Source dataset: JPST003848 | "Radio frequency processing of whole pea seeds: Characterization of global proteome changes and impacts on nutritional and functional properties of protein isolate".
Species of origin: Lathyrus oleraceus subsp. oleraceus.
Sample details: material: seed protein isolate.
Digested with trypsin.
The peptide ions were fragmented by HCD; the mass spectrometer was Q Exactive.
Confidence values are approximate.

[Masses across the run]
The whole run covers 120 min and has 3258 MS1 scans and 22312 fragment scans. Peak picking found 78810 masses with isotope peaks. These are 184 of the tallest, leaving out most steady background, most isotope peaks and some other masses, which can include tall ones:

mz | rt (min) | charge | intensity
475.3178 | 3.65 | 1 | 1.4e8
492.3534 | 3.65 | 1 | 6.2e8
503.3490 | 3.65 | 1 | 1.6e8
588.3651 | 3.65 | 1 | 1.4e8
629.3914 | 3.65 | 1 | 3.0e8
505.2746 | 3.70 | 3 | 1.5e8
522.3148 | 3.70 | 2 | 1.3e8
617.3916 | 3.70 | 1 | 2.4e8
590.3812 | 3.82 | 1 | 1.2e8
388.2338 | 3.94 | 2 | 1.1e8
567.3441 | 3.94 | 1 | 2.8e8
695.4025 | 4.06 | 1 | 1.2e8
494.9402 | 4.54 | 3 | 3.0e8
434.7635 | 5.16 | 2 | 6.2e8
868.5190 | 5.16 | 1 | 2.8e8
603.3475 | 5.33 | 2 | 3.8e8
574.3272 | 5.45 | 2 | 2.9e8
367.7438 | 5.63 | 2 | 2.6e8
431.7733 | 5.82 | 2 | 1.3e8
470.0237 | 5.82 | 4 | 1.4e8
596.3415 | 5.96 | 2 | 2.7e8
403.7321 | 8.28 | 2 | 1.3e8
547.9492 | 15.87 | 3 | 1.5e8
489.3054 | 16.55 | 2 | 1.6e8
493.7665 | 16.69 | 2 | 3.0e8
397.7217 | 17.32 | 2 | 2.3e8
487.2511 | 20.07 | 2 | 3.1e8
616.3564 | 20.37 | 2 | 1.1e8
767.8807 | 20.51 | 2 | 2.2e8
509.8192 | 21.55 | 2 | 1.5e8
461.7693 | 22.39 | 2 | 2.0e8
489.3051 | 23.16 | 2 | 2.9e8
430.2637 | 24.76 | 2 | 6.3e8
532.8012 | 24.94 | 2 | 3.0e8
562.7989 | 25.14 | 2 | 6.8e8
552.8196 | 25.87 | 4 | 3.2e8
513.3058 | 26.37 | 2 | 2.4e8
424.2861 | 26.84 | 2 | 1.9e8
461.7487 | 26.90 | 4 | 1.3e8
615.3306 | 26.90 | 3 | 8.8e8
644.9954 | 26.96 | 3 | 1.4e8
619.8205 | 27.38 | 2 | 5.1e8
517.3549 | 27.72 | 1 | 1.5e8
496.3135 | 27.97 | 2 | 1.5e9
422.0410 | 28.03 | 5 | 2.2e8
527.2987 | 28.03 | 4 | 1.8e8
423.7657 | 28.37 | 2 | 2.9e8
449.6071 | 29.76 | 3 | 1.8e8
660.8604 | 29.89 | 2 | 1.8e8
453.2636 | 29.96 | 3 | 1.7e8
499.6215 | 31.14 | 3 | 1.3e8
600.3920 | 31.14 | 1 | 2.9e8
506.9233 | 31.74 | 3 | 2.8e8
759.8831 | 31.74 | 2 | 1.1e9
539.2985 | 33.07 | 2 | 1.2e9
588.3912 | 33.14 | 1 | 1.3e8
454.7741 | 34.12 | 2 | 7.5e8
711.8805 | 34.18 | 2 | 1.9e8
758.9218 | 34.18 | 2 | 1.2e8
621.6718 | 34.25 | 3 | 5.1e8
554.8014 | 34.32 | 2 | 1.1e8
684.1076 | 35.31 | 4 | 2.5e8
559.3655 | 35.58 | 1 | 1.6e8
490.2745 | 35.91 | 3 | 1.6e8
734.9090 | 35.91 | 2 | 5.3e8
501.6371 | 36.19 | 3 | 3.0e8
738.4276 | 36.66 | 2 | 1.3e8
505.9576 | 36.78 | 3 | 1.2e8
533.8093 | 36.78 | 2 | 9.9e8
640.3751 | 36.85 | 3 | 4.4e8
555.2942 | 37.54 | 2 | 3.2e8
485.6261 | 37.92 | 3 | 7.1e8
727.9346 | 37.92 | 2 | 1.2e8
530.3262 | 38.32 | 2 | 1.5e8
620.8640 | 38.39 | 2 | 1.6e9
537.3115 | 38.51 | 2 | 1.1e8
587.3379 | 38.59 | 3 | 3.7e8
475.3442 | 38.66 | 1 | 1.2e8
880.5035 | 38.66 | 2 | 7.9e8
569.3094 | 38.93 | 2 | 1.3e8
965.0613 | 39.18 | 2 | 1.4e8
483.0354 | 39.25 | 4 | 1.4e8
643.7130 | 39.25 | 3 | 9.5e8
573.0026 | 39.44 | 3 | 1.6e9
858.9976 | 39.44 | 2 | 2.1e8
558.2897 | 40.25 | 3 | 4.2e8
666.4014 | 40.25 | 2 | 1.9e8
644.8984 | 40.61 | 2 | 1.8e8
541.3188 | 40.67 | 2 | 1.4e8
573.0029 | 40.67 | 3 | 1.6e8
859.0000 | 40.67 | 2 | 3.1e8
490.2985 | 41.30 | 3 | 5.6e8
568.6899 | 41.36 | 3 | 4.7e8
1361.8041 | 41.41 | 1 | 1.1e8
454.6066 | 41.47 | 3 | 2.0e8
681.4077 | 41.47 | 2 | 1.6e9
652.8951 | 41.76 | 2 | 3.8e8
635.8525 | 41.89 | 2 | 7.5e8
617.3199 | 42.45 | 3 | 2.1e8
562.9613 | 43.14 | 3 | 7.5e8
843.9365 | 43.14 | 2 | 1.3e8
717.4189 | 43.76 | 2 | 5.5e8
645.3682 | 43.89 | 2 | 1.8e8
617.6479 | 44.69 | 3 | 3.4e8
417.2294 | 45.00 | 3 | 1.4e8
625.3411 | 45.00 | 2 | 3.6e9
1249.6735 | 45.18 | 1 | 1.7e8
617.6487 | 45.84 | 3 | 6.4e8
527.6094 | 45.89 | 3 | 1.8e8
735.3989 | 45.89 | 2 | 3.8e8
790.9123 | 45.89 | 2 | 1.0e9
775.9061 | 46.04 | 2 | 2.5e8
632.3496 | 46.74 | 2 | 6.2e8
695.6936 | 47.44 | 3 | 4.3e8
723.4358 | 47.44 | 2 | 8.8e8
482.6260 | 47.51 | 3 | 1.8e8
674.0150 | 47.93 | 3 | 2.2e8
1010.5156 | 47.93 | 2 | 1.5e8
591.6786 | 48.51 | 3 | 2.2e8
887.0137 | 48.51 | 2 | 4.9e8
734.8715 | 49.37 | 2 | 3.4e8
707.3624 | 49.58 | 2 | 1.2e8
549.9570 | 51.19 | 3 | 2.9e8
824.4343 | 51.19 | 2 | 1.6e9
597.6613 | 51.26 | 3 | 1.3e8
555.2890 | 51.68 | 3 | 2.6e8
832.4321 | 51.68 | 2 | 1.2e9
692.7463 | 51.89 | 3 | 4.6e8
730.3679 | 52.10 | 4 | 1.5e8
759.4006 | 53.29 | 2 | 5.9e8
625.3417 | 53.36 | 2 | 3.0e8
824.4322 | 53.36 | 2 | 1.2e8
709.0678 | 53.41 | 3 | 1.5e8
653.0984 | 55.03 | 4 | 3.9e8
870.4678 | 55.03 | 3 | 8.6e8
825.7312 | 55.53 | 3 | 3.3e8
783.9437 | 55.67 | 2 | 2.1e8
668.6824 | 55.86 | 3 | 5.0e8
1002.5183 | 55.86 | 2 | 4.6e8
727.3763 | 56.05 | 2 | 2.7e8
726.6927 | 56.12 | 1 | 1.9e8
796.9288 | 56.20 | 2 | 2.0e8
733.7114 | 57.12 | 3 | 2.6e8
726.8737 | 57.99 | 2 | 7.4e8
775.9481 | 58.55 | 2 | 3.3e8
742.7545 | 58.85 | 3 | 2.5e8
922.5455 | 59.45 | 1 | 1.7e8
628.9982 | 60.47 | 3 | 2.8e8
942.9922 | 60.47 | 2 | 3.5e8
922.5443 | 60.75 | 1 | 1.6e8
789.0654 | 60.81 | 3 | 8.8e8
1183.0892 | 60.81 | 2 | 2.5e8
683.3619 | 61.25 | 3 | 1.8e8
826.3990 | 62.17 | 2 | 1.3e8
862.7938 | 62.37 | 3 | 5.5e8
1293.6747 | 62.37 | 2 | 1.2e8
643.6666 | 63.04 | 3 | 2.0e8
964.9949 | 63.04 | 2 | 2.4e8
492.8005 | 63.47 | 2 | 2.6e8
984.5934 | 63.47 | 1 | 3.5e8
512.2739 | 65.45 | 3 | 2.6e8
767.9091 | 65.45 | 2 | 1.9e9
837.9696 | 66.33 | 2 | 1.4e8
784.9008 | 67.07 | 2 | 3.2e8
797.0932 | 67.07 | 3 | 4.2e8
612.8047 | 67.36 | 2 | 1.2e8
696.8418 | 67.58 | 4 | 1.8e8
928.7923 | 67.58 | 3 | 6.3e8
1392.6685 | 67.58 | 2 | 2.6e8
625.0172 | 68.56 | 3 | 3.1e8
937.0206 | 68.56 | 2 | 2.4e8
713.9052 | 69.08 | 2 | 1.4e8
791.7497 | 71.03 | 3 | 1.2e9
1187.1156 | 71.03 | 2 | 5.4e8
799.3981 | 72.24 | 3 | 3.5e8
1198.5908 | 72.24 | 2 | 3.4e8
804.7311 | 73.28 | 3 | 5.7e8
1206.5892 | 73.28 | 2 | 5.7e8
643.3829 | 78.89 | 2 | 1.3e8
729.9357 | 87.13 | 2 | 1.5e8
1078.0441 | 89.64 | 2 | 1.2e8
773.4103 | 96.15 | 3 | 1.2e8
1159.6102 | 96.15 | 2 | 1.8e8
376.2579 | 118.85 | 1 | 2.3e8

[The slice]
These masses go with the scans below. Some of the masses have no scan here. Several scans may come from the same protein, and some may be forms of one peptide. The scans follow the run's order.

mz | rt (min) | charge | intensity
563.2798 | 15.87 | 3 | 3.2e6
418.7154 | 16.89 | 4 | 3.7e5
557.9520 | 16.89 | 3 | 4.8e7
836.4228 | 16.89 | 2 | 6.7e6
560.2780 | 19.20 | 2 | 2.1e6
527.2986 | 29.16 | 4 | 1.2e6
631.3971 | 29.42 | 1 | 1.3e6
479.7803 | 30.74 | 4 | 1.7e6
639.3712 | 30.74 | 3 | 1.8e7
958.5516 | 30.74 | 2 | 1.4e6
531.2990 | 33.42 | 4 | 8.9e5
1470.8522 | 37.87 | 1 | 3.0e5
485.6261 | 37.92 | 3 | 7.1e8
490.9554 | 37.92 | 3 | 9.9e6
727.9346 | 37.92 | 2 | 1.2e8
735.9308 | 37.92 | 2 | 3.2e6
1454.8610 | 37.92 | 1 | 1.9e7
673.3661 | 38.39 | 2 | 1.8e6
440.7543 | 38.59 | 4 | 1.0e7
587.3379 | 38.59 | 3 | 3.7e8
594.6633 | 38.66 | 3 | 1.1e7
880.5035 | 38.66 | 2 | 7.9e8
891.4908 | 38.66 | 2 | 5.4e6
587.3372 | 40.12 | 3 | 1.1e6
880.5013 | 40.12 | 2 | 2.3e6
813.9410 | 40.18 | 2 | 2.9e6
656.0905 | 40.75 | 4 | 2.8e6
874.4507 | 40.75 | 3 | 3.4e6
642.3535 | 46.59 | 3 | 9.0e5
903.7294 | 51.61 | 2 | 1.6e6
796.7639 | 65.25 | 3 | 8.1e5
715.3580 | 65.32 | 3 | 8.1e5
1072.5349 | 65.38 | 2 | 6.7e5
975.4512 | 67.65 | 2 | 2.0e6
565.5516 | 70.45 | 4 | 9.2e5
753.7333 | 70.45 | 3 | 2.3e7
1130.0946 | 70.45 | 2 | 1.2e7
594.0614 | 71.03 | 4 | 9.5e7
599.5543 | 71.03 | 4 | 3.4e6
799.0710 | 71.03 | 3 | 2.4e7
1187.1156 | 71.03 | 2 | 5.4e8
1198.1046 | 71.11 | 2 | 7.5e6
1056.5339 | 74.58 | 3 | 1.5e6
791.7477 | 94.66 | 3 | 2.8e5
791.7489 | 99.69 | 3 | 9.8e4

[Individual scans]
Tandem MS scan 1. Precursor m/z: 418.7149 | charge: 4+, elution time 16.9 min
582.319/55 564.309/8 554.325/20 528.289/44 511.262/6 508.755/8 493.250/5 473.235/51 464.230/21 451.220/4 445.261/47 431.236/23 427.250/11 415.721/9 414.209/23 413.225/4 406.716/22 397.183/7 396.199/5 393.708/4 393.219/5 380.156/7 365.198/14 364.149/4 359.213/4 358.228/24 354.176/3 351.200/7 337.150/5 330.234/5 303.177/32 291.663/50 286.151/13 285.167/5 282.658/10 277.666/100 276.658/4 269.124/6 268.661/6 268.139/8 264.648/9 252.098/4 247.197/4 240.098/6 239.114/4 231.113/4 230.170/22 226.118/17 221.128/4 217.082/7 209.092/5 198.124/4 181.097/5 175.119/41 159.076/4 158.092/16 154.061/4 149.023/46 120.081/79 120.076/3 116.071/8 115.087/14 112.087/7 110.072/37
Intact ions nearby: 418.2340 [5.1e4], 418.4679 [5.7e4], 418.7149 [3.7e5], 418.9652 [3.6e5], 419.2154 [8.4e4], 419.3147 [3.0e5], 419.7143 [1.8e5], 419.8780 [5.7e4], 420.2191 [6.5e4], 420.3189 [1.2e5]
Interpreted peaks: 120.081 = F immonium, 582.319 = b3, 473.235 = b6^2, 291.663 = b3^2, 445.261 = b2, 528.289 = y4, 175.119 = y1, 110.072 = H immonium, 303.177 = y2, 358.228 = b1, 431.236 = y3, 414.209 = prec-H2O^4, 230.170 = whole tag, 406.716 = b5-H2O^2, 464.230 = b6-H2O^2, 554.325 = a3, 226.118 = int(QP), 158.092 = y1-NH3, 365.198 = b4^2, 286.151 = y2-NH3, 427.250 = b2-H2O, 282.658 = b3-H2O^2, 415.721 = b5^2, 264.648 = y4^2, 508.755 = b7^2, 564.309 = b3-H2O, 112.087 = R-NH3 immonium, 217.082 = int(TD), 511.262 = y4-NH3, 330.234 = a1, 285.167 = y2-H2O, 198.124 = int(QP-CO), 364.149 = int(FTD), 413.225 = y3-H2O, 354.176 = int(QPQ)
Possible peptides:
#1 [+229.1629]-QSHFTDAQPQQR | very strong

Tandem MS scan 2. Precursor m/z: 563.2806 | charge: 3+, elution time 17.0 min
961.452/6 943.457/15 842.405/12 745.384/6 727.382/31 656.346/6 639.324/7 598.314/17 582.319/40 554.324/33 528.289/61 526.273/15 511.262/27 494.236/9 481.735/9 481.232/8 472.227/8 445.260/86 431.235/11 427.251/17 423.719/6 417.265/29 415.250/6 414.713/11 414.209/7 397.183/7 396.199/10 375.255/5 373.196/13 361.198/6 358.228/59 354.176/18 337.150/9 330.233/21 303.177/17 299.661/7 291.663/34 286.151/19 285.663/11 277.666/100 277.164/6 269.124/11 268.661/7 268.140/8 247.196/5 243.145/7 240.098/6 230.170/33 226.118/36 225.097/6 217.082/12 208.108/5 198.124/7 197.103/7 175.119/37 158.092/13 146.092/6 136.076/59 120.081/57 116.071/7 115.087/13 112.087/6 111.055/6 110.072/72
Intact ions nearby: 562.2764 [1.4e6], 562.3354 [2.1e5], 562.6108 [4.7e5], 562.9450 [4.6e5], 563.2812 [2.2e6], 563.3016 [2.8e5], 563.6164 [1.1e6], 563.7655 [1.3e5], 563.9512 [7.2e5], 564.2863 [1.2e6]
Interpreted peaks: 445.260 = b2, 110.072 = H immonium, 528.289 = y4, 358.228 = b1, 120.081 = F immonium, 175.119 = y1, 226.118 = int(QP), 230.170 = whole tag, 727.382 = y6, 417.265 = a2, 511.262 = y4-NH3, 330.233 = a1, 286.151 = y2-NH3, 354.176 = int(QPQ), 303.177 = y2, 598.314 = b3, 427.251 = b2-H2O, 943.457 = y8, 373.196 = b4^2, 158.092 = y1-NH3, 217.082 = int(TD), 842.405 = y7, 414.713 = b5-H2O^2, 431.235 = y3, 481.735 = b6^2 13C, 481.232 = b6^2, 639.324 = y5-NH3, 414.209 = y3-NH3, 198.124 = int(QP-CO), 299.661 = b3^2, 961.452 = b6, 423.719 = b5^2, 112.087 = R-NH3 immonium, 745.384 = b4, 656.346 = y5
Possible peptides:
#1 [+229.1629]-QSH[+15.9949]FTDAQPQQR | very weak

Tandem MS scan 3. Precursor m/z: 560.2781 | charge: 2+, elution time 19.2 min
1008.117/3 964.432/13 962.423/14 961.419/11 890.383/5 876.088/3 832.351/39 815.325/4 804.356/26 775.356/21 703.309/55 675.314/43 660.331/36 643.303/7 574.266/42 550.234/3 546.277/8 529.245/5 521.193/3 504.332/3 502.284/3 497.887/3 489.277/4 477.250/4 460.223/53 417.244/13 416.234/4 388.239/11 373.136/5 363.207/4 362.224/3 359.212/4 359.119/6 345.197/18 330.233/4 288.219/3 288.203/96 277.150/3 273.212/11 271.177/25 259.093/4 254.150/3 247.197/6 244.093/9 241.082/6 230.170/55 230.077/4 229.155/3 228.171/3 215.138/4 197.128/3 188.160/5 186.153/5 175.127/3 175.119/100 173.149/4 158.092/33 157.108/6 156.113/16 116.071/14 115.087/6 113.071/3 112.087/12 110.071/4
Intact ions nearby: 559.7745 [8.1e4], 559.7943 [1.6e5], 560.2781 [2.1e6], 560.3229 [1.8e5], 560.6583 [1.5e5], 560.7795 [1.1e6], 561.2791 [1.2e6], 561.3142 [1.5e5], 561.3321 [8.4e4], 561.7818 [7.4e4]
Interpreted peaks: 175.119 = y1, 288.203 = y2, 703.309 = b4, 230.170 = whole tag, 460.223 = b2, 675.314 = a4, 574.266 = b3, 832.351 = b5, 660.331 = y5, 158.092 = y1-NH3, 804.356 = a5, 271.177 = y2-NH3, 775.356 = y6, 345.197 = b1, 417.244 = y3, 112.087 = R-NH3 immonium, 244.093 = int(NE), 643.303 = y5-NH3, 359.119 = int(DNE), 157.108 = y1-H2O, 241.082 = int(EE-H2O), 373.136 = int(NEE), 230.077 = int(DN), 259.093 = int(EE), 815.325 = b5-NH3
Possible peptides:
#1 [+229.1629]-DDNEELR | very strong

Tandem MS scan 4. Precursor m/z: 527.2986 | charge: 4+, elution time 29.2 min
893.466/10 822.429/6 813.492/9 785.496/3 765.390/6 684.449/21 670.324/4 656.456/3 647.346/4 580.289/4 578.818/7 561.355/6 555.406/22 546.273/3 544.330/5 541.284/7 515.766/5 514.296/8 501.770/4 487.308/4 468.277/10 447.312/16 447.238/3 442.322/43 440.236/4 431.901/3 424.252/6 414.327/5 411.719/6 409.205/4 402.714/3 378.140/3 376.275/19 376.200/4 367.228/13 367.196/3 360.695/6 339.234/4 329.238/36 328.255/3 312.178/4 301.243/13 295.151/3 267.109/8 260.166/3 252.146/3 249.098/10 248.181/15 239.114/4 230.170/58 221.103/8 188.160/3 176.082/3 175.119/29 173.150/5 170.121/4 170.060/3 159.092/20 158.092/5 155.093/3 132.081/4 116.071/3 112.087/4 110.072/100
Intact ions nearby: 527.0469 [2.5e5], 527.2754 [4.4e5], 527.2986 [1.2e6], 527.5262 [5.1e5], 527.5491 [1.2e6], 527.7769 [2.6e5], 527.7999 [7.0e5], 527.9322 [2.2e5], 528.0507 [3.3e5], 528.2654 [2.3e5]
Interpreted peaks: 110.072 = H immonium, 230.170 = whole tag, 442.322 = b2, 329.238 = b1, 175.119 = y1, 555.406 = b3, 684.449 = b4, 301.243 = a1, 249.098 = int(EH-H2O), 813.492 = b5, 514.296 = y6^2, 267.109 = int(EH), 578.818 = y7^2, 541.284 = y4, 414.327 = a2, 158.092 = y1-NH3, 112.087 = R-NH3 immonium, 647.346 = y8^2, 487.308 = int(EK[+229.1629]), 312.178 = y2, 670.324 = y5, 239.114 = int(EH-CO), 440.236 = y3, 431.901 = y8^3, 656.456 = a4, 785.496 = a5, 295.151 = y2-NH3
Possible peptides:
#1 [+229.1629]-VLLEEHEK[+229.1629]ETQHR | very strong

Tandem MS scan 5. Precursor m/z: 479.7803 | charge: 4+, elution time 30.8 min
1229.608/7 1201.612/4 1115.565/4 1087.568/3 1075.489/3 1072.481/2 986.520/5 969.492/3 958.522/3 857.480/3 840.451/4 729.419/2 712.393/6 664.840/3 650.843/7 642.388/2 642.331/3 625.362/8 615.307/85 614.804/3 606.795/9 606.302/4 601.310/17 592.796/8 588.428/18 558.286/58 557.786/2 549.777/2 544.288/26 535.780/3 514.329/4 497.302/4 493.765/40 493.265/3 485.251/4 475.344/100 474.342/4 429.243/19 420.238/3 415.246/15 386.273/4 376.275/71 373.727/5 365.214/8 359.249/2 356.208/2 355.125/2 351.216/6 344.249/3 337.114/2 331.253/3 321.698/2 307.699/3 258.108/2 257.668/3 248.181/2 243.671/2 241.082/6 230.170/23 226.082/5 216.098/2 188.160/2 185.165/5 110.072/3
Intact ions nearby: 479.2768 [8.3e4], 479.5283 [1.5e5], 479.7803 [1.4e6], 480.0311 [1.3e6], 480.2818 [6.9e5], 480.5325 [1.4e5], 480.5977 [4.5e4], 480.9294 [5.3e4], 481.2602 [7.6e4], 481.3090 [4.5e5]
Interpreted peaks: 475.344 = y2, 615.307 = b8^2, 376.275 = y1, 558.286 = b7^2, 493.765 = b6^2, 230.170 = whole tag, 429.243 = b5^2, 588.428 = y3, 606.795 = b8-NH3^2, 365.214 = b4^2, 625.362 = b3-NH3, 1229.608 = b8, 712.393 = b4-NH3, 986.520 = b6, 497.302 = b2-NH3, 485.251 = b6-NH3^2, 1115.565 = b7, 840.451 = b5-NH3, 386.273 = b1, 606.302 = b8-H2O^2, 514.329 = b2, 1201.612 = a8, 344.249 = y4^2, 958.522 = a6, 1087.568 = a7, 857.480 = b5, 664.840 = b9^2, 420.238 = b5-H2O^2, 969.492 = b6-NH3, 257.668 = b2^2, 216.098 = int(QS), 729.419 = b4, 321.698 = b3^2, 549.777 = b7-NH3^2, 359.249 = y1-NH3, 356.208 = b4-H2O^2, 642.388 = b3, 258.108 = int(QE)
Possible peptides:
#1 [+229.1629]-RQQSQEENVIVK[+229.1629] | very strong

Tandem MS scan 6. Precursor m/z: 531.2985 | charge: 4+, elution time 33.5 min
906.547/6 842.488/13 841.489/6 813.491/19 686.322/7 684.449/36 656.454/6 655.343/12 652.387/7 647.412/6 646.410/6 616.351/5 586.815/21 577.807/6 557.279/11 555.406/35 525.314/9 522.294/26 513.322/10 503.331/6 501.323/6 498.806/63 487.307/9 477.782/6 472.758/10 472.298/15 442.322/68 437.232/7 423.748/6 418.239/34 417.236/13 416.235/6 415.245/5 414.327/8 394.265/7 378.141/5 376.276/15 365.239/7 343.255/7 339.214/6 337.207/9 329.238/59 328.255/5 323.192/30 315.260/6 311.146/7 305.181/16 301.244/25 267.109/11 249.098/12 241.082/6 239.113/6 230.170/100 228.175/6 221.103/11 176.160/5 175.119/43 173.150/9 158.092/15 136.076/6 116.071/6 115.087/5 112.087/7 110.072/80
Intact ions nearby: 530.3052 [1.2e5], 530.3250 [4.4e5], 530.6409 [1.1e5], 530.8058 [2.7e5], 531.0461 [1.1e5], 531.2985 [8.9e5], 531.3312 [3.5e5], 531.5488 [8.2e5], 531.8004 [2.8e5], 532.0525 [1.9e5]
Against scan 4, this peptide measures about 16.00 Da heavier. Shared peaks include that scan's b1, b2, b3, b4, b5 and y1. Moved by the same mass, divided by the ion's charge: scan 4's y4 to 557.279, y5 to 686.322, y6^2 to 522.294, y7^2 to 586.815, y8^2 to 655.343.
Interpreted peaks: 230.170 = whole tag, 110.072 = H immonium, 442.322 = b2, 329.238 = b1, 175.119 = y1, 684.449 = b4, 555.406 = b3, 522.294 = y6^2, 301.244 = a1, 586.815 = y7^2, 813.491 = b5, 158.092 = y1-NH3, 249.098 = int(EH-H2O), 655.343 = y8^2, 557.279 = y4, 267.109 = int(EH), 487.307 = int(EK[+229.1629]), 414.327 = a2, 311.146 = y2-NH3, 686.322 = y5, 112.087 = R-NH3 immonium, 437.232 = y8^3, 239.113 = int(EH-CO), 577.807 = y7-H2O^2, 656.454 = a4, 616.351 = int(EK[+229.1629]E)
Possible peptides:
#1 [+229.1629]-VLLEEHEK[+229.1629]ETQH[+15.9949]R | moderate

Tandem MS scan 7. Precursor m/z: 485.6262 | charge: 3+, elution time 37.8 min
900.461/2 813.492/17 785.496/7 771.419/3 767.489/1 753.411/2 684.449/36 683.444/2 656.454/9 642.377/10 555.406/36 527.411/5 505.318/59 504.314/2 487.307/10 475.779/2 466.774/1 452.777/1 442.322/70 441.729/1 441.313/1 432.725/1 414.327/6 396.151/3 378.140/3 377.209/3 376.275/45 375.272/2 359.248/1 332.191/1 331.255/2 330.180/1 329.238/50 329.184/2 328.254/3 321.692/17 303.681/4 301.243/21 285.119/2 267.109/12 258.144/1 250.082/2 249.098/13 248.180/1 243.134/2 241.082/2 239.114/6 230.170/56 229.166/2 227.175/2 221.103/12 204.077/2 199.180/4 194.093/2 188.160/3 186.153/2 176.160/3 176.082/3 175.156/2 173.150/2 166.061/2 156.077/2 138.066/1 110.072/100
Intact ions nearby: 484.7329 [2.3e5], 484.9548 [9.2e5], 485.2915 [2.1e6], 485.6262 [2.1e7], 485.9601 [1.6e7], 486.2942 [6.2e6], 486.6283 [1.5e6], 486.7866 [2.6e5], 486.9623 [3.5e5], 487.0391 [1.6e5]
Against scan 4, this peptide measures about 651.31 Da lighter. Shared peaks include that scan's b1, b2, b3, b4 and b5. Shifted by that mass, divided by the ion's charge: that scan's y8^2 to 321.692 (y3^2 here).
Interpreted peaks: 110.072 = H immonium, 442.322 = b2, 505.318 = y2, 230.170 = whole tag, 329.238 = b1, 376.275 = y1, 555.406 = b3, 684.449 = b4, 301.243 = a1, 321.692 = y3^2, 813.492 = b5, 249.098 = int(EH-H2O), 267.109 = int(EH), 487.307 = y2-H2O, 642.377 = y3, 656.454 = a4, 785.496 = a5, 414.327 = a2, 239.114 = int(EH-CO), 527.411 = a3, 199.180 = int(LL-CO), 377.209 = y4-H2O^2, 771.419 = y4, 378.140 = int(EEH-H2O), 396.151 = int(EEH), 227.175 = int(LL), 900.461 = y5, 475.779 = b6^2, 753.411 = y4-H2O, 243.134 = int(LE), 441.729 = y5-H2O^2, 359.248 = y1-NH3, 466.774 = b6-H2O^2
Possible peptides:
#1 [+229.1629]-VLLEEHEK[+229.1629] | very strong

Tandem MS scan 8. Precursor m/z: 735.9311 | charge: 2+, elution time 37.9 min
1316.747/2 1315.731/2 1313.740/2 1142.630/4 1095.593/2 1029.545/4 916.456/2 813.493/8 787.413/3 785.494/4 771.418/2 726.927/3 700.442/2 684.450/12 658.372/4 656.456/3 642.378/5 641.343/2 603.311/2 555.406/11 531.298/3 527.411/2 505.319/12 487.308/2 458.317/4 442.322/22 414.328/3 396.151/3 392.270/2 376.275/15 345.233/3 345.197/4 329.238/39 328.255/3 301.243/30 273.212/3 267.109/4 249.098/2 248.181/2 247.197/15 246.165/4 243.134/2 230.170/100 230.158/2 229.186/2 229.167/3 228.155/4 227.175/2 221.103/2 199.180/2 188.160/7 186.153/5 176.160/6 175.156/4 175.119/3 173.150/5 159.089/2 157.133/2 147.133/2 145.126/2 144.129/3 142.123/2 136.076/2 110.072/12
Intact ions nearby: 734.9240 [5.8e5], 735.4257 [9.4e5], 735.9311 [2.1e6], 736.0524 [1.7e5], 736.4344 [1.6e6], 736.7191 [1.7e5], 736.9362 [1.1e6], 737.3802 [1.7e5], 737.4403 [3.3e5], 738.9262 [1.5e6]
Relative to scan 7, this peptide measures about 15.99 Da heavier. Shared peaks include scan 7's b1, b2, b3, b4, b5, y1 and y2. Moved by the same mass: scan 7's y3 to 658.372, y4 to 787.413, y5 to 916.456.
Interpreted peaks: 230.170 = whole tag, 329.238 = b1, 301.243 = a1, 442.322 = b2, 376.275 = y1, 684.450 = b4, 505.319 = y2, 110.072 = H immonium, 555.406 = b3, 813.493 = b5, 658.372 = y3, 785.494 = a5, 1142.630 = y7, 1029.545 = y6, 414.328 = a2, 726.927 = prec-H2O^2, 656.456 = a4, 787.413 = y4, 1095.593 = b7, 487.308 = y2-H2O, 199.180 = int(LL-CO), 243.134 = int(LE), 527.411 = a3, 227.175 = int(LL), 641.343 = y3-NH3, 916.456 = y5
Possible peptides:
#1 [+229.1629]-VLLEEH[+15.9949]EK[+229.1629] | strong

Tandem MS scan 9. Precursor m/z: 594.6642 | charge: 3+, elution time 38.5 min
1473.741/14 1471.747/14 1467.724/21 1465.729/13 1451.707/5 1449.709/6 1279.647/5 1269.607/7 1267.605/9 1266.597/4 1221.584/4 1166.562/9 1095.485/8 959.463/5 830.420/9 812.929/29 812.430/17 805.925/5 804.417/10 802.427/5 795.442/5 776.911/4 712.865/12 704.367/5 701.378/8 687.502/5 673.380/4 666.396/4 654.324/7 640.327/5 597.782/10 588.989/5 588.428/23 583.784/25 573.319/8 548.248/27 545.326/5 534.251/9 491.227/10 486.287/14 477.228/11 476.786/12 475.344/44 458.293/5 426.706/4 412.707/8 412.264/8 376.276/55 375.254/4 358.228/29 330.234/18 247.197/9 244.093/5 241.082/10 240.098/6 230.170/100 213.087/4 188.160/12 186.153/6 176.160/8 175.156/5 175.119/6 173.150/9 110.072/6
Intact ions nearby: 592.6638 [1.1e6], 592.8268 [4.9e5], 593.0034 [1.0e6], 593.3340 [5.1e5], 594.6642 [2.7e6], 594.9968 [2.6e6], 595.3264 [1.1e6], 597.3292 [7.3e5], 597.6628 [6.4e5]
Interpreted peaks: -
Possible peptides: no peptide assigned

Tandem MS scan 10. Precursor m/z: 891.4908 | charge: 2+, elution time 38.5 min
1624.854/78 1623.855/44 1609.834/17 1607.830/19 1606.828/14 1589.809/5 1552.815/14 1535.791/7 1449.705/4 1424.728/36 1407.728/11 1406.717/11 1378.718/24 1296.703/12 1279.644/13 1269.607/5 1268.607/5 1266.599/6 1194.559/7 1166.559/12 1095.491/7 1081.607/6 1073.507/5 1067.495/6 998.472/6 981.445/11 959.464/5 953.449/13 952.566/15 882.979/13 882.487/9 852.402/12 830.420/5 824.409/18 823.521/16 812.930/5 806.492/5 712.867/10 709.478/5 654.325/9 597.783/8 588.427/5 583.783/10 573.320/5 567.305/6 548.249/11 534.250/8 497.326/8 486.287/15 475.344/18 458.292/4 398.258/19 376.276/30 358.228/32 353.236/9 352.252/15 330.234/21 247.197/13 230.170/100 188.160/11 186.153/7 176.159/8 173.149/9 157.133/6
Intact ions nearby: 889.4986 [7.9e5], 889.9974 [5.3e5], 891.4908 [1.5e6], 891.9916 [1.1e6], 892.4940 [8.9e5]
Interpreted peaks: -
Possible peptides: no peptide assigned

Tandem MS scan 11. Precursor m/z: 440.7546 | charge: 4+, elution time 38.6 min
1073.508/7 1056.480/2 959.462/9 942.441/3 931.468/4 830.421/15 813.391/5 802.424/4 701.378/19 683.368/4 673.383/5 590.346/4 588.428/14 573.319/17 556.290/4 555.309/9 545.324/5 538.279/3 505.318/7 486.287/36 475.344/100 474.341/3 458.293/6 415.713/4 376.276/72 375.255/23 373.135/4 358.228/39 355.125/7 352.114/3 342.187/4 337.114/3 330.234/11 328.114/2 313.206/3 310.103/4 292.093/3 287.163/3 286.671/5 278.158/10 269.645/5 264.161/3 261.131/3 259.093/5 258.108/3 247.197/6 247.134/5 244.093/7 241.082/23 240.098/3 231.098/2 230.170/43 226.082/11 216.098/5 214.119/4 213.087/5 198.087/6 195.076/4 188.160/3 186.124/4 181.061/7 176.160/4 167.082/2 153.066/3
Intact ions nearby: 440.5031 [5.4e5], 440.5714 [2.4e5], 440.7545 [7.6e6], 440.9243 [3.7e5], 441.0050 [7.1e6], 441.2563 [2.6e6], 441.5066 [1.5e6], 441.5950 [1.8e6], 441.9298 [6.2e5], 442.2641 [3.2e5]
Relative to scan 5, this peptide measures about 156.10 Da lighter. Shared peaks include that scan's y1, y2 and y3. Moved by the same mass: scan 5's b2 to 358.228 (b1 here), b3 to 486.287 (b2 here), b4 to 573.319 (b3 here), b5 to 701.378 (b4 here), b6 to 830.421 (b5 here).
Interpreted peaks: 475.344 = y2, 376.276 = y1, 230.170 = whole tag, 358.228 = b1, 486.287 = b2, 241.082 = int(EE-H2O), 701.378 = b4, 573.319 = b3, 830.421 = b5, 588.428 = y3, 330.234 = a1, 226.082 = int(EN-H2O), 959.462 = b6, 555.309 = b3-H2O, 355.125 = int(EEN-H2O), 1073.508 = b7, 244.093 = int(EN), 458.293 = a2, 198.087 = int(QS-H2O), 259.093 = int(EE), 545.324 = a3, 216.098 = int(QS), 673.383 = a4, 813.391 = b5-NH3, 186.124 = int(NV-CO), 802.424 = a5, 683.368 = b4-H2O, 214.119 = int(NV), 931.468 = a6, 556.290 = b3-NH3, 373.135 = int(EEN), 258.108 = int(QE), 240.098 = int(QE-H2O), 942.441 = b6-NH3, 231.098 = int(EE-CO), 1056.480 = b7-NH3
Possible peptides:
#1 [+229.1629]-QQSQEENVIVK[+229.1629] | very strong

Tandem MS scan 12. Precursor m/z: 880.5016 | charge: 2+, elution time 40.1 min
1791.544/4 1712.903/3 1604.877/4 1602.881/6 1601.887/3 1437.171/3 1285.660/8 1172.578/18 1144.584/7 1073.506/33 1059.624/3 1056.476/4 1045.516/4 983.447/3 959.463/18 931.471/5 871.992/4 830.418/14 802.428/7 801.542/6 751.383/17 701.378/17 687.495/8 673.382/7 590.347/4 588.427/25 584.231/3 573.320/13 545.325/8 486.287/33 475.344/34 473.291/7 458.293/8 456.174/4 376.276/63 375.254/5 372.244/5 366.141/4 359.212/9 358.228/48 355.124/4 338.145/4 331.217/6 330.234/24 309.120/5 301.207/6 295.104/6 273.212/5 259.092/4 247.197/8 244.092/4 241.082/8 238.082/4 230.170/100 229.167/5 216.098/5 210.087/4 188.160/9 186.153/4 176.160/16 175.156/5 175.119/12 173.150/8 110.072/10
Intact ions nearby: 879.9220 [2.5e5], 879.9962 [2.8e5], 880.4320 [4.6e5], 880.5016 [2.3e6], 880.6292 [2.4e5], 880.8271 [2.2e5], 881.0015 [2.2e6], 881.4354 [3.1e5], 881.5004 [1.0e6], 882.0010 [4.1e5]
Same neutral mass as scan 11, at another charge, but 2 min later. The peaks in common include scan 11's b3, b4, b5, b6, b7, y1, y2 and y3.
Interpreted peaks: 230.170 = whole tag, 376.276 = y1, 358.228 = b1, 475.344 = y2, 1073.506 = b7, 486.287 = b2, 588.427 = y3, 330.234 = a1, 959.463 = b6, 1172.578 = b8, 701.378 = b4, 830.418 = b5, 573.320 = b3, 545.325 = a3, 1285.660 = b9, 458.293 = a2, 241.082 = int(EE-H2O), 687.495 = y4, 1144.584 = a8, 802.428 = a5, 673.382 = a4, 801.542 = y5, 931.471 = a6, 216.098 = int(QS), 871.992 = prec-NH3^2, 259.092 = int(EE), 244.092 = int(EN), 1056.476 = b7-NH3, 1045.516 = a7, 1059.624 = y7
Possible peptides:
#1 [+229.1629]-QQSQEENVIVK[+229.1629] | very strong

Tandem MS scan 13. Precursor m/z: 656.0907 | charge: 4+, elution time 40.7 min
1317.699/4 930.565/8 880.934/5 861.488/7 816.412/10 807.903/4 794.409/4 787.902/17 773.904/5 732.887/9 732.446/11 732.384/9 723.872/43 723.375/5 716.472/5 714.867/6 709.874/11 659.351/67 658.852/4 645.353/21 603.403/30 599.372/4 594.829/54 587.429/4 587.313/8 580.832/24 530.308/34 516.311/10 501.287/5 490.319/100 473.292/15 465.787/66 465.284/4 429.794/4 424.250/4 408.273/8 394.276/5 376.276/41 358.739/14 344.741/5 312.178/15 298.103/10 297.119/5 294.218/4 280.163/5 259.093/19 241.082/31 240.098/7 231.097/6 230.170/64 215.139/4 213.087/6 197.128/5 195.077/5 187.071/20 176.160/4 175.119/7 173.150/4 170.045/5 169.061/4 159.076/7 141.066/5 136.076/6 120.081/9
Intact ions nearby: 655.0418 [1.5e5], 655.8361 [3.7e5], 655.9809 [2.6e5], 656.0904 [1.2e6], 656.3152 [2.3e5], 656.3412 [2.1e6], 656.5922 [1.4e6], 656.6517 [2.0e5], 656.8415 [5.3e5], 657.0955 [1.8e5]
Interpreted peaks: 490.319 = y2, 659.351 = b7^2, 465.787 = b4^2, 230.170 = whole tag, 594.829 = b6^2, 723.872 = b8^2, 376.276 = y1, 530.308 = b5^2, 241.082 = int(EE-H2O), 603.403 = y3, 187.071 = int(GE), 259.093 = int(EE), 787.902 = b9^2, 473.292 = y2-NH3, 358.739 = b2^2, 732.446 = y4, 816.412 = b10^2, 408.273 = b3^2, 930.565 = b4, 159.076 = int(GE-CO), 861.488 = y5, 231.097 = int(EE-CO), 714.867 = b8-H2O^2, 880.934 = b11^2, 716.472 = b2, 169.061 = int(GE-H2O), 807.903 = b10-NH3^2, 1317.699 = b7, 587.429 = b1, 294.218 = b1^2
Possible peptides:
#1 [+229.1629]-K[+229.1629]EVDEEEEQGEEEINK[+229.1629] | very strong

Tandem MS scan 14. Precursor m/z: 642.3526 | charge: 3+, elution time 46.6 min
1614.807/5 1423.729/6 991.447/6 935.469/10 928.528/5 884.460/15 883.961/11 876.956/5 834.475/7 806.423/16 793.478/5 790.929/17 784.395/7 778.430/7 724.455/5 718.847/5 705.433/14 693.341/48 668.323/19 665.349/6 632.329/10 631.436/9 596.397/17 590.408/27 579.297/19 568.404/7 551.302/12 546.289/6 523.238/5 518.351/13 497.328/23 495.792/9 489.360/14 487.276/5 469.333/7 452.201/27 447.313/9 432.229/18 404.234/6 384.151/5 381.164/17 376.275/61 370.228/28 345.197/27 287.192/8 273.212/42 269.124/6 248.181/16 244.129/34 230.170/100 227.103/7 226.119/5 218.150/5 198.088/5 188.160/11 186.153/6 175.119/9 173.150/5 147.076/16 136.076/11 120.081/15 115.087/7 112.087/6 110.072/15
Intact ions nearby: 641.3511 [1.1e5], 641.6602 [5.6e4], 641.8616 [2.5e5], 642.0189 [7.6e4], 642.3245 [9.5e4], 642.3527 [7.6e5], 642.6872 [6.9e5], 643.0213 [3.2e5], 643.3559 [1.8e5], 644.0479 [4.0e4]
Interpreted peaks: 230.170 = whole tag, 376.275 = y1, 693.341 = b4, 590.408 = y3, 345.197 = b1, 668.323 = b9^2, 579.297 = b3, 432.229 = b2, 790.929 = y11^2, 806.423 = b5, 120.081 = F immonium, 705.433 = y4, 489.360 = y2, 551.302 = a3, 935.469 = b6, 495.792 = y6^2, 287.192 = y3-NH3^2, 834.475 = y5, 778.430 = a5, 404.234 = a2, 112.087 = R-NH3 immonium, 665.349 = a4, 546.289 = b7^2, 718.847 = b10^2, 487.276 = y6-NH3^2
Possible peptides:
#1 [+229.1629]-N[+0.9840]SFNLEREDTIK[+229.1629] | very strong

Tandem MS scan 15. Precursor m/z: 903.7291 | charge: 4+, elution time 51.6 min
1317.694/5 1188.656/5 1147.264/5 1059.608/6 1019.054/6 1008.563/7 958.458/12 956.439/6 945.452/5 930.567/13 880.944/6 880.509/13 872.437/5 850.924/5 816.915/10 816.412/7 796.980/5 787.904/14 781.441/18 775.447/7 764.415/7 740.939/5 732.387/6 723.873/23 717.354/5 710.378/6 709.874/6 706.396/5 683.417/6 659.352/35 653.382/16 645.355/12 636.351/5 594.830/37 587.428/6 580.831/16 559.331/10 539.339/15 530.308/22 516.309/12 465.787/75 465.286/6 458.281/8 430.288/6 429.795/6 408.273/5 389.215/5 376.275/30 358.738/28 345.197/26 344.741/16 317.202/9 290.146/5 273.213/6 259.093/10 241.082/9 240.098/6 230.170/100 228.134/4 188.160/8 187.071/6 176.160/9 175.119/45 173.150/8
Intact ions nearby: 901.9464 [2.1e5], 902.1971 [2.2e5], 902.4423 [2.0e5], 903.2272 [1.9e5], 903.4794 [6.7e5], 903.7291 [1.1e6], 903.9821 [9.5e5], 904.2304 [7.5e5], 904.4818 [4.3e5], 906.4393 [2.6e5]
Interpreted peaks: 230.170 = whole tag, 465.787 = b4^2, 594.830 = b6^2, 659.352 = b7^2, 376.275 = y1, 358.738 = b2^2, 723.873 = b8^2, 530.308 = b5^2, 781.441 = y4, 653.382 = y3, 539.339 = y2, 787.904 = b9^2, 880.509 = y5, 930.567 = b4, 259.093 = int(EE), 816.915 = b10^2 13C, 241.082 = int(EE-H2O), 816.412 = b10^2, 764.415 = y4-NH3, 1008.563 = y6, 1019.054 = y13^2, 683.417 = y7^2, 187.071 = int(GE), 587.428 = b1, 1059.608 = b5, 1317.694 = b7, 796.980 = y9^2, 1188.656 = b6, 636.351 = y3-NH3, 408.273 = b3^2, 945.452 = b12^2, 228.134 = int(IN)
Possible peptides:
#1 [+229.1629]-K[+229.1629]EVDEEEEQGEEEINK[+229.1629]QVQNYK[+229.1629] isolated at M+1 | very strong

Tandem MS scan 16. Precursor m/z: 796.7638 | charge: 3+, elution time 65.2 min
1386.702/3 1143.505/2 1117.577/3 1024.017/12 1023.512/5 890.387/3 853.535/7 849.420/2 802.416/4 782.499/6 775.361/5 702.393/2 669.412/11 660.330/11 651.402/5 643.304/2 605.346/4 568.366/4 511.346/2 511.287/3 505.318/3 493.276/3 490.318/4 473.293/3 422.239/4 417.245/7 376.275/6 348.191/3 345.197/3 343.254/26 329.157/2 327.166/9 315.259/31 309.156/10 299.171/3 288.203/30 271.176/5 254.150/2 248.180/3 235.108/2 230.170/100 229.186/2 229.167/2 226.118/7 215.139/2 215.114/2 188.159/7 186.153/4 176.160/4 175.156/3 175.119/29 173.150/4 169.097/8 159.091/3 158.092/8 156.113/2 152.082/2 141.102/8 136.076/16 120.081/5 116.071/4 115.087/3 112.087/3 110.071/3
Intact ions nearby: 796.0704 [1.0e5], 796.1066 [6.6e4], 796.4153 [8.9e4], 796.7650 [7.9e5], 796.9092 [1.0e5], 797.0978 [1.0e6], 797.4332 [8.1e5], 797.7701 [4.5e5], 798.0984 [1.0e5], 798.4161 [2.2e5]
Compared with scan 3, this peptide measures about 1268.73 Da heavier. Recurring here: that scan's y1, y2, y3, y5 and y6.
Interpreted peaks: 230.170 = whole tag, 315.259 = a1, 288.203 = y2, 175.119 = y1, 343.254 = b1, 136.076 = Y immonium, 669.412 = b5, 660.330 = y5, 327.166 = int(PAGT), 158.092 = y1-NH3, 169.097 = int(PA), 141.102 = int(PA-CO), 853.535 = b7, 417.245 = y3, 226.118 = int(PAG), 782.499 = b6, 775.361 = y6, 271.176 = y2-NH3, 651.402 = b5-H2O, 1023.512 = y18^2, 568.366 = b4, 890.387 = y7, 112.087 = R-NH3 immonium, 511.287 = int(PAGTIA), 348.191 = int(IAY), 1143.505 = y9-NH3, 235.108 = int(AY), 215.139 = int(TI), 511.346 = b3, 643.304 = y5-NH3
Possible peptides:
#1 [+229.1629]-LPAGTIAYLVNRDDNEELR | very strong

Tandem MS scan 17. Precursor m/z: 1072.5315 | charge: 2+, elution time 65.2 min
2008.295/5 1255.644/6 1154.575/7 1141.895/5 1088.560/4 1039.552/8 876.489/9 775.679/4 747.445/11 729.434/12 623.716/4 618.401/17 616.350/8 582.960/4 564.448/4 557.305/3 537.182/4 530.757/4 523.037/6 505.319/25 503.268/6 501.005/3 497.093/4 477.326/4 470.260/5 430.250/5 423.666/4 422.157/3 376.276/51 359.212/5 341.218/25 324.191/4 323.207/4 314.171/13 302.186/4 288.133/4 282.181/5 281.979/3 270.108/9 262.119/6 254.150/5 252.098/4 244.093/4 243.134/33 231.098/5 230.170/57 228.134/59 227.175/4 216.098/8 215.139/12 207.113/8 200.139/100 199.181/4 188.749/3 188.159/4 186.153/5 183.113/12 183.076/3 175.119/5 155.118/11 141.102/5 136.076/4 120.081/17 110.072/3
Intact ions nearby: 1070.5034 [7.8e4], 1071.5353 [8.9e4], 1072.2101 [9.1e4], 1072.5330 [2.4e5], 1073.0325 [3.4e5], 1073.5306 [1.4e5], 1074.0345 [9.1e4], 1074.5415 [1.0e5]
Interpreted peaks: 200.139 = a2, 228.134 = b2, 230.170 = whole tag, 376.276 = y1, 243.134 = int(LE), 341.218 = b3, 505.319 = y2, 618.401 = y3, 120.081 = F immonium, 314.171 = int(LEA), 215.139 = int(LE-CO), 729.434 = y4-H2O, 747.445 = y4, 876.489 = y5, 216.098 = int(NT), 1039.552 = y6, 1154.575 = y7, 262.119 = int(FN), 470.260 = b4, 227.175 = int(IL), 323.207 = b3-H2O, 136.076 = Y immonium, 324.191 = b3-NH3, 537.182 = int(DYEE), 199.181 = int(IL-CO), 422.157 = int(YEE)
Possible peptides:
#1 NILEASFNTDYEEIEK[+229.1629] | very strong

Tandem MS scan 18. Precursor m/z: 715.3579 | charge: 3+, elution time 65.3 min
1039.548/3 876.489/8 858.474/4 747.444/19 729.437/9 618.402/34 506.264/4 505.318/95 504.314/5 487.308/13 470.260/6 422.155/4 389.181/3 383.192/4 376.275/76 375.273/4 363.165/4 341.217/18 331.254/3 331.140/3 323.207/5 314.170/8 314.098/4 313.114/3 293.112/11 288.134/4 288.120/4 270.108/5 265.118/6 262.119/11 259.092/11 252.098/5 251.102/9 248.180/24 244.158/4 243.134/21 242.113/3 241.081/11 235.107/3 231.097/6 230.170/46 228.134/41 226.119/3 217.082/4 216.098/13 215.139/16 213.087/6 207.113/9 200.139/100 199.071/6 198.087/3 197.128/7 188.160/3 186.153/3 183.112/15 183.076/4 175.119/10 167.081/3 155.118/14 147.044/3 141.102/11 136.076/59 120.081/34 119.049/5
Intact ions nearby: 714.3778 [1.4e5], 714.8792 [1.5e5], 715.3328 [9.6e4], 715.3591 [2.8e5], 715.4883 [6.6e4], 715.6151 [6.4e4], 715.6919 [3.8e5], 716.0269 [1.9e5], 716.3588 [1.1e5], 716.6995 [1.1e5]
The same neutral mass as scan 17, in a different charge state and at about the same time. Shared peaks include scan 17's b3, b4, y1, y2, y3, y4, y5 and y6.
Interpreted peaks: 200.139 = a2, 505.318 = y2, 376.275 = y1, 136.076 = Y immonium, 230.170 = whole tag, 228.134 = b2, 120.081 = F immonium, 618.402 = y3, 243.134 = int(LE), 747.444 = y4, 341.217 = b3, 215.139 = int(LE-CO), 487.308 = y2-H2O, 216.098 = int(NT), 259.092 = int(EE), 293.112 = int(YE), 241.081 = int(EE-H2O), 262.119 = int(FN), 729.437 = y4-H2O, 207.113 = int(SF-CO), 314.170 = int(LEA), 876.489 = y5, 199.071 = int(TD-H2O), 265.118 = int(YE-CO), 231.097 = int(EE-CO), 470.260 = b4, 270.108 = int(EAS-H2O), 323.207 = b3-H2O, 244.158 = y2-H2O^2, 217.082 = int(TD), 858.474 = y5-H2O, 422.155 = int(YEE), 363.165 = int(FNT), 288.120 = int(EAS), 1039.548 = y6, 235.107 = int(SF), 198.087 = int(NT-H2O)
Possible peptides:
#1 NILEASFNTDYEEIEK[+229.1629] | very strong

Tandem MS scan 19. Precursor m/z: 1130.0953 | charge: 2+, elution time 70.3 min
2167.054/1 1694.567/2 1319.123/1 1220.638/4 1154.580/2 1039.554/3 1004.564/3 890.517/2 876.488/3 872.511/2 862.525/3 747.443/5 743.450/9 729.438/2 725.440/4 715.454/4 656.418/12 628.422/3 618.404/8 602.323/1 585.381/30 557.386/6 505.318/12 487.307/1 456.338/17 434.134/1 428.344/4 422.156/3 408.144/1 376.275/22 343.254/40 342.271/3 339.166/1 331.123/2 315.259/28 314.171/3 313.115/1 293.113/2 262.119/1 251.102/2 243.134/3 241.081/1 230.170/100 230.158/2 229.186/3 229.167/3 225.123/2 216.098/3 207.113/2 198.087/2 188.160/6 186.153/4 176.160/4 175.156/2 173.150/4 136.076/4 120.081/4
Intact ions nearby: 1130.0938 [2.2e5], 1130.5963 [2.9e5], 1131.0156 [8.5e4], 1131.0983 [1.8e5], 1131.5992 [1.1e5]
Relative to scan 18, the neutral mass is about 115.12 Da heavier. Recurring here: that scan's y1, y2, y3, y4, y5 and y6. Moved by the same mass: that scan's b2 to 343.254 (b1 here), b3 to 456.338 (b2 here), b4 to 585.381 (b3 here).
Interpreted peaks: 230.170 = whole tag, 343.254 = b1, 585.381 = b3, 315.259 = a1, 376.275 = y1, 456.338 = b2, 505.318 = y2, 656.418 = b4, 743.450 = b5, 618.404 = y3, 557.386 = a3, 747.443 = y4, 725.440 = b5-H2O, 136.076 = Y immonium, 120.081 = F immonium, 1220.638 = b9, 715.454 = a5, 428.344 = a2, 1039.554 = y6, 1004.564 = b7, 862.525 = a6, 876.488 = y5, 243.134 = int(LE), 422.156 = int(YEE), 628.422 = a4, 314.171 = int(LEA), 216.098 = int(NT), 225.123 = int(LE-H2O), 890.517 = b6, 729.438 = y4-H2O, 293.113 = int(YE), 872.511 = b6-H2O, 1154.580 = y7, 331.123 = int(NTD), 198.087 = int(NT-H2O), 262.119 = int(FN), 487.307 = y2-H2O, 313.115 = int(NTD-H2O)
Possible peptides:
#1 [+229.1629]-ILEASFNTDYEEIEK[+229.1629] | very strong

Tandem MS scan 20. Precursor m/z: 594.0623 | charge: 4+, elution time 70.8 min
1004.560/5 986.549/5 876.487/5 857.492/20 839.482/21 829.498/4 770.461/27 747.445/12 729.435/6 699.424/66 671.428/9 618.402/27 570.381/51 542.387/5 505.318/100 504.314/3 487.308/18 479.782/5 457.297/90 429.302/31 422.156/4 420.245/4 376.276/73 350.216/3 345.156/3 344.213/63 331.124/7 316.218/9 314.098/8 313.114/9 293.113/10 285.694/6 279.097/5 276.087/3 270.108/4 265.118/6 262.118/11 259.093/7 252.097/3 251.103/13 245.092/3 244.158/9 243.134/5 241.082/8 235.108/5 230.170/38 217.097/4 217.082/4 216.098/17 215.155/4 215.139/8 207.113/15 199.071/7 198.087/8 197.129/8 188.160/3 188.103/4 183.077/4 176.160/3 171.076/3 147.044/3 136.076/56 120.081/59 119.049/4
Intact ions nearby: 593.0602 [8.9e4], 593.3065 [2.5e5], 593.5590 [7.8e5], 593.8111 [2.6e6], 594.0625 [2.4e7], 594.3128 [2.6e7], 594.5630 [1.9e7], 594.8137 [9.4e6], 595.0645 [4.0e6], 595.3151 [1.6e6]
Against scan 18, this peptide measures about 229.17 Da heavier. Recurring here: scan 18's y1, y2, y3, y4 and y5. Shifted by that mass: that scan's b2 to 457.297, b3 to 570.381, b4 to 699.424.
Interpreted peaks: 505.318 = y2, 457.297 = b2, 376.276 = y1, 699.424 = b4, 344.213 = b1, 120.081 = F immonium, 136.076 = Y immonium, 570.381 = b3, 230.170 = whole tag, 429.302 = a2, 618.402 = y3, 770.461 = b5, 839.482 = b6-H2O, 857.492 = b6, 487.308 = y2-H2O, 216.098 = int(NT), 207.113 = int(SF-CO), 251.103 = int(DY-CO), 747.445 = y4, 262.118 = int(FN), 293.113 = int(YE), 244.158 = y2-H2O^2, 671.428 = a4, 313.114 = int(NTD-H2O), 316.218 = a1, 215.139 = int(LE-CO), 198.087 = int(NT-H2O), 241.082 = int(EE-H2O), 199.071 = int(TD-H2O), 331.124 = int(NTD), 259.093 = int(EE), 265.118 = int(YE-CO), 729.435 = y4-H2O, 876.487 = y5, 235.108 = int(SF), 279.097 = int(DY), 986.549 = b7-H2O, 1004.560 = b7, 542.387 = a3, 243.134 = int(LE), 217.082 = int(TD), 188.103 = int(NT-CO), 217.097 = int(SF-H2O), 422.156 = int(YEE), 829.498 = a6
Possible peptides:
#1 [+229.1629]-NILEASFNTDYEEIEK[+229.1629] | very strong

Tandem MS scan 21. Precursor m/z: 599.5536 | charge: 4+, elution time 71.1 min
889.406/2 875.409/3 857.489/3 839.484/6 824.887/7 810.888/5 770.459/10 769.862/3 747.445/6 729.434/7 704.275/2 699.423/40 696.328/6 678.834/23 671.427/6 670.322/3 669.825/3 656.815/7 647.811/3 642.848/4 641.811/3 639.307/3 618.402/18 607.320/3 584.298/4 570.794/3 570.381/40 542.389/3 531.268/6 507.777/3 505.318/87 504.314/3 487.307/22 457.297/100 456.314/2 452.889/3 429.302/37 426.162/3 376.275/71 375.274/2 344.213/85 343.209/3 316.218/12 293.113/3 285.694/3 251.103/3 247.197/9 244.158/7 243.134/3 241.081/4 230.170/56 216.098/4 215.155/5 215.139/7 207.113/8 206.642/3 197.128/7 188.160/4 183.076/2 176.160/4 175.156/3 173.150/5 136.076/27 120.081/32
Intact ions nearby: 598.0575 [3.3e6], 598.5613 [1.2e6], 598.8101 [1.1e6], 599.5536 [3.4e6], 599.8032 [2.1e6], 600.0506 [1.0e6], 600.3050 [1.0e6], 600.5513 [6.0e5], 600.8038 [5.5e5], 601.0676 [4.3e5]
Relative to scan 20, the neutral mass is about 21.97 Da heavier. Shared peaks include scan 20's b3, b4, b5, b6, y1, y2, y3 and y4.
Interpreted peaks: 457.297 = b2, 505.318 = y2, 344.213 = b1, 376.275 = y1, 230.170 = whole tag, 699.423 = b4, 570.381 = b3, 429.302 = a2, 120.081 = F immonium, 136.076 = Y immonium, 487.307 = y2-H2O, 618.402 = y3, 316.218 = a1, 770.459 = b5, 244.158 = y2-H2O^2, 729.434 = y4-H2O, 215.139 = int(LE-CO), 839.484 = b6-H2O, 747.445 = y4, 671.427 = a4, 696.328 = y9^2, 216.098 = int(NT), 542.389 = a3, 243.134 = int(LE), 857.489 = b6, 639.307 = y8^2, 769.862 = y10^2, 293.113 = int(YE)
Possible peptides:
#1 [+229.1629]-NILEASFNTDYEEIEK[+229.1629] + a sodium ion in place of a proton (+21.982 Da) (site open) | strong

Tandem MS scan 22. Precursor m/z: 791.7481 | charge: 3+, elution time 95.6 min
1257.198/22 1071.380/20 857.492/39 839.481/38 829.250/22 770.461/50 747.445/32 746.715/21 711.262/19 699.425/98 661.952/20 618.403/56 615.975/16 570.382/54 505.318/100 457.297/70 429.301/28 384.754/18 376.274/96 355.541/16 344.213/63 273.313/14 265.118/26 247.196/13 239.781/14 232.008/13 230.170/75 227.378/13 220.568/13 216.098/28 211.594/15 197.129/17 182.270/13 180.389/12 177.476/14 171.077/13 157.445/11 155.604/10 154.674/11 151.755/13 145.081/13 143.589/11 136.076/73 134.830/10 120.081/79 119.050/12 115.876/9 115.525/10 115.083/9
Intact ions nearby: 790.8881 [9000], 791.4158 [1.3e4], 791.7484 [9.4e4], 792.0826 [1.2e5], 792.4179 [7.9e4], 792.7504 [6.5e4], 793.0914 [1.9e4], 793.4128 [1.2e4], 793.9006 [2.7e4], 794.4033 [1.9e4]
Same neutral mass as scan 20, at another charge, but 25 min later. Shared peaks include scan 20's b3, b4, b5, b6, y1, y2, y3 and y4.
Interpreted peaks: 505.318 = y2, 699.425 = b4, 376.274 = y1, 120.081 = F immonium, 230.170 = whole tag, 136.076 = Y immonium, 457.297 = b2, 344.213 = b1, 618.403 = y3, 570.382 = b3, 770.461 = b5, 857.492 = b6, 839.481 = b6-H2O, 747.445 = y4, 216.098 = int(NT), 429.301 = a2
Possible peptides:
#1 [+229.1629]-NILEASFNTDYEEIEK[+229.1629] | very strong

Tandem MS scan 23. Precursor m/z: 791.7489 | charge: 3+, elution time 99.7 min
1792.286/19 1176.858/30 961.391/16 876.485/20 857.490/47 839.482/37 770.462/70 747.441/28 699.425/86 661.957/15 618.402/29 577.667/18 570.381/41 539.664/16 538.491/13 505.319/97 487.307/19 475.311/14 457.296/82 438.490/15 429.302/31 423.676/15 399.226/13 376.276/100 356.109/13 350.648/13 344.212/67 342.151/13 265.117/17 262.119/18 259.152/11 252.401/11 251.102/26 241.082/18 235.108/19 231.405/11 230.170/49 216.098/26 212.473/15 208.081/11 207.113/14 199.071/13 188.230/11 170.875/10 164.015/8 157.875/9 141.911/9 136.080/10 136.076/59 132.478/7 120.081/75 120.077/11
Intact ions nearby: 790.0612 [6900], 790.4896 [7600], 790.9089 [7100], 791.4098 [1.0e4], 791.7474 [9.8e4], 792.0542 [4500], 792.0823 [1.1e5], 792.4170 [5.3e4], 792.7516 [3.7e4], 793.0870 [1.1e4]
Same precursor as scan 22, but 4 min later. The peaks in common include scan 22's b3, b4, b5, b6, y1, y2, y3 and y4.
Interpreted peaks: 376.276 = y1, 505.319 = y2, 699.425 = b4, 457.296 = b2, 120.081 = F immonium, 770.462 = b5, 344.212 = b1, 136.076 = Y immonium, 230.170 = whole tag, 857.490 = b6, 570.381 = b3, 839.482 = b6-H2O, 429.302 = a2, 618.402 = y3, 747.441 = y4, 216.098 = int(NT), 876.485 = y5, 235.108 = int(SF), 487.307 = y2-H2O, 262.119 = int(FN), 207.113 = int(SF-CO)
Possible peptides:
#1 [+229.1629]-NILEASFNTDYEEIEK[+229.1629] | very strong

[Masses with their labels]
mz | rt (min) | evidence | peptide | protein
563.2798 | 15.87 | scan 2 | [+229.1629]-QSH[+15.9949]FTDAQPQQR (only a guess) | a variant or close relative of Vicilin (P13918), if the peptide is right
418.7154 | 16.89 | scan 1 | [+229.1629]-QSHFTDAQPQQR | a variant or close relative of Vicilin (P13918)
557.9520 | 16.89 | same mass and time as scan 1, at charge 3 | [+229.1629]-QSHFTDAQPQQR | a variant or close relative of Vicilin (P13918)
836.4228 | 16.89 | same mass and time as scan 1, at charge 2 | [+229.1629]-QSHFTDAQPQQR | a variant or close relative of Vicilin (P13918)
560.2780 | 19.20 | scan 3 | [+229.1629]-DDNEELR | Vicilin (P13918)
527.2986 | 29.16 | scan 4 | [+229.1629]-VLLEEHEK[+229.1629]ETQHR | Vicilin (P13918)
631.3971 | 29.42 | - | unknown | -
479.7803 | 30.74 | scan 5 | [+229.1629]-RQQSQEENVIVK[+229.1629] | Vicilin (P13918)
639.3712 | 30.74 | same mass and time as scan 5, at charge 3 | [+229.1629]-RQQSQEENVIVK[+229.1629] | Vicilin (P13918)
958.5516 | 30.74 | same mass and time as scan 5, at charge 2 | [+229.1629]-RQQSQEENVIVK[+229.1629] | Vicilin (P13918)
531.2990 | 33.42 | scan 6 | [+229.1629]-VLLEEHEK[+229.1629]ETQH[+15.9949]R (uncertain) | Vicilin (P13918), if the peptide is right
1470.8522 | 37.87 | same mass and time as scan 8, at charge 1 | [+229.1629]-VLLEEH[+15.9949]EK[+229.1629] | Vicilin (P13918)
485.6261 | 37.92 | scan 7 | [+229.1629]-VLLEEHEK[+229.1629] | Vicilin (P13918)
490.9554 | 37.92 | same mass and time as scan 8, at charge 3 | [+229.1629]-VLLEEH[+15.9949]EK[+229.1629] | Vicilin (P13918)
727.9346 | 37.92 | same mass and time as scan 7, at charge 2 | [+229.1629]-VLLEEHEK[+229.1629] | Vicilin (P13918)
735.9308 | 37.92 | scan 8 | [+229.1629]-VLLEEH[+15.9949]EK[+229.1629] | Vicilin (P13918)
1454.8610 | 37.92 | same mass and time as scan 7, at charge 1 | [+229.1629]-VLLEEHEK[+229.1629] | Vicilin (P13918)
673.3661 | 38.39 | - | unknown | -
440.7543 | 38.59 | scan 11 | [+229.1629]-QQSQEENVIVK[+229.1629] | Vicilin (P13918)
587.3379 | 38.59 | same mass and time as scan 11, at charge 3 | [+229.1629]-QQSQEENVIVK[+229.1629] | Vicilin (P13918)
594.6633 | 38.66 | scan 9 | unknown | -
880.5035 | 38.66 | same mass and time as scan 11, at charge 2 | [+229.1629]-QQSQEENVIVK[+229.1629] | Vicilin (P13918)
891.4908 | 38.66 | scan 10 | unknown | -
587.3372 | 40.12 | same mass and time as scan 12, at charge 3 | [+229.1629]-QQSQEENVIVK[+229.1629] | Vicilin (P13918)
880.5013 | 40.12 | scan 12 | [+229.1629]-QQSQEENVIVK[+229.1629] | Vicilin (P13918)
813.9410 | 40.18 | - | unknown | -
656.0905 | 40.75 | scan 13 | [+229.1629]-K[+229.1629]EVDEEEEQGEEEINK[+229.1629] | a variant or close relative of Vicilin (P13918)
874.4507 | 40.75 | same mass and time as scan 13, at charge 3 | [+229.1629]-K[+229.1629]EVDEEEEQGEEEINK[+229.1629] | a variant or close relative of Vicilin (P13918)
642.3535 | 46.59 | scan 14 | [+229.1629]-N[+0.9840]SFNLEREDTIK[+229.1629] | a variant or close relative of Vicilin (P13918)
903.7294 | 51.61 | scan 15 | [+229.1629]-K[+229.1629]EVDEEEEQGEEEINK[+229.1629]QVQNYK[+229.1629] isolated at M+1 | a variant or close relative of Vicilin (P13918)
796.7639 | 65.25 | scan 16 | [+229.1629]-LPAGTIAYLVNRDDNEELR | Vicilin (P13918)
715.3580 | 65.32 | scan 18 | NILEASFNTDYEEIEK[+229.1629] | Vicilin (P13918)
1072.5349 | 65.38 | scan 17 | NILEASFNTDYEEIEK[+229.1629] | Vicilin (P13918)
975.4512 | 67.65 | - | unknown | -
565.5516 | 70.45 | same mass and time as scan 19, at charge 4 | [+229.1629]-ILEASFNTDYEEIEK[+229.1629] | Vicilin (P13918)
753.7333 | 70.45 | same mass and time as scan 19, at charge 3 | [+229.1629]-ILEASFNTDYEEIEK[+229.1629] | Vicilin (P13918)
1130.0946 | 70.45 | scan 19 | [+229.1629]-ILEASFNTDYEEIEK[+229.1629] | Vicilin (P13918)
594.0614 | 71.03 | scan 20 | [+229.1629]-NILEASFNTDYEEIEK[+229.1629] | Vicilin (P13918)
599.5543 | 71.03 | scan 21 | [+229.1629]-NILEASFNTDYEEIEK[+229.1629] + a sodium ion in place of a proton (+21.982 Da) (site open) | Vicilin (P13918)
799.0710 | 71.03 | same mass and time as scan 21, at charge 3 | [+229.1629]-NILEASFNTDYEEIEK[+229.1629] + a sodium ion in place of a proton (+21.982 Da) (site open) | Vicilin (P13918)
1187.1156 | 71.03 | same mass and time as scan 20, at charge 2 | [+229.1629]-NILEASFNTDYEEIEK[+229.1629] | Vicilin (P13918)
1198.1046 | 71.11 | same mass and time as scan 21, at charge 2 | [+229.1629]-NILEASFNTDYEEIEK[+229.1629] and a sodium ion in place of a proton (+21.982 Da), position not fixed by the fragments | Vicilin (P13918)
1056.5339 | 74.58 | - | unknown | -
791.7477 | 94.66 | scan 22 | [+229.1629]-NILEASFNTDYEEIEK[+229.1629] | Vicilin (P13918)
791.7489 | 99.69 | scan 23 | [+229.1629]-NILEASFNTDYEEIEK[+229.1629] | Vicilin (P13918)

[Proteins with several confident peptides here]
- Scans 1, 3, 4, 5, 7, 8, 11, 12, 13, 14, 15, 16, 17, 18, 19, 20, 21, 22 and 23: 12 peptides of Vicilin (P13918) or of its close relatives. Scans 2 and 6 may belong here too.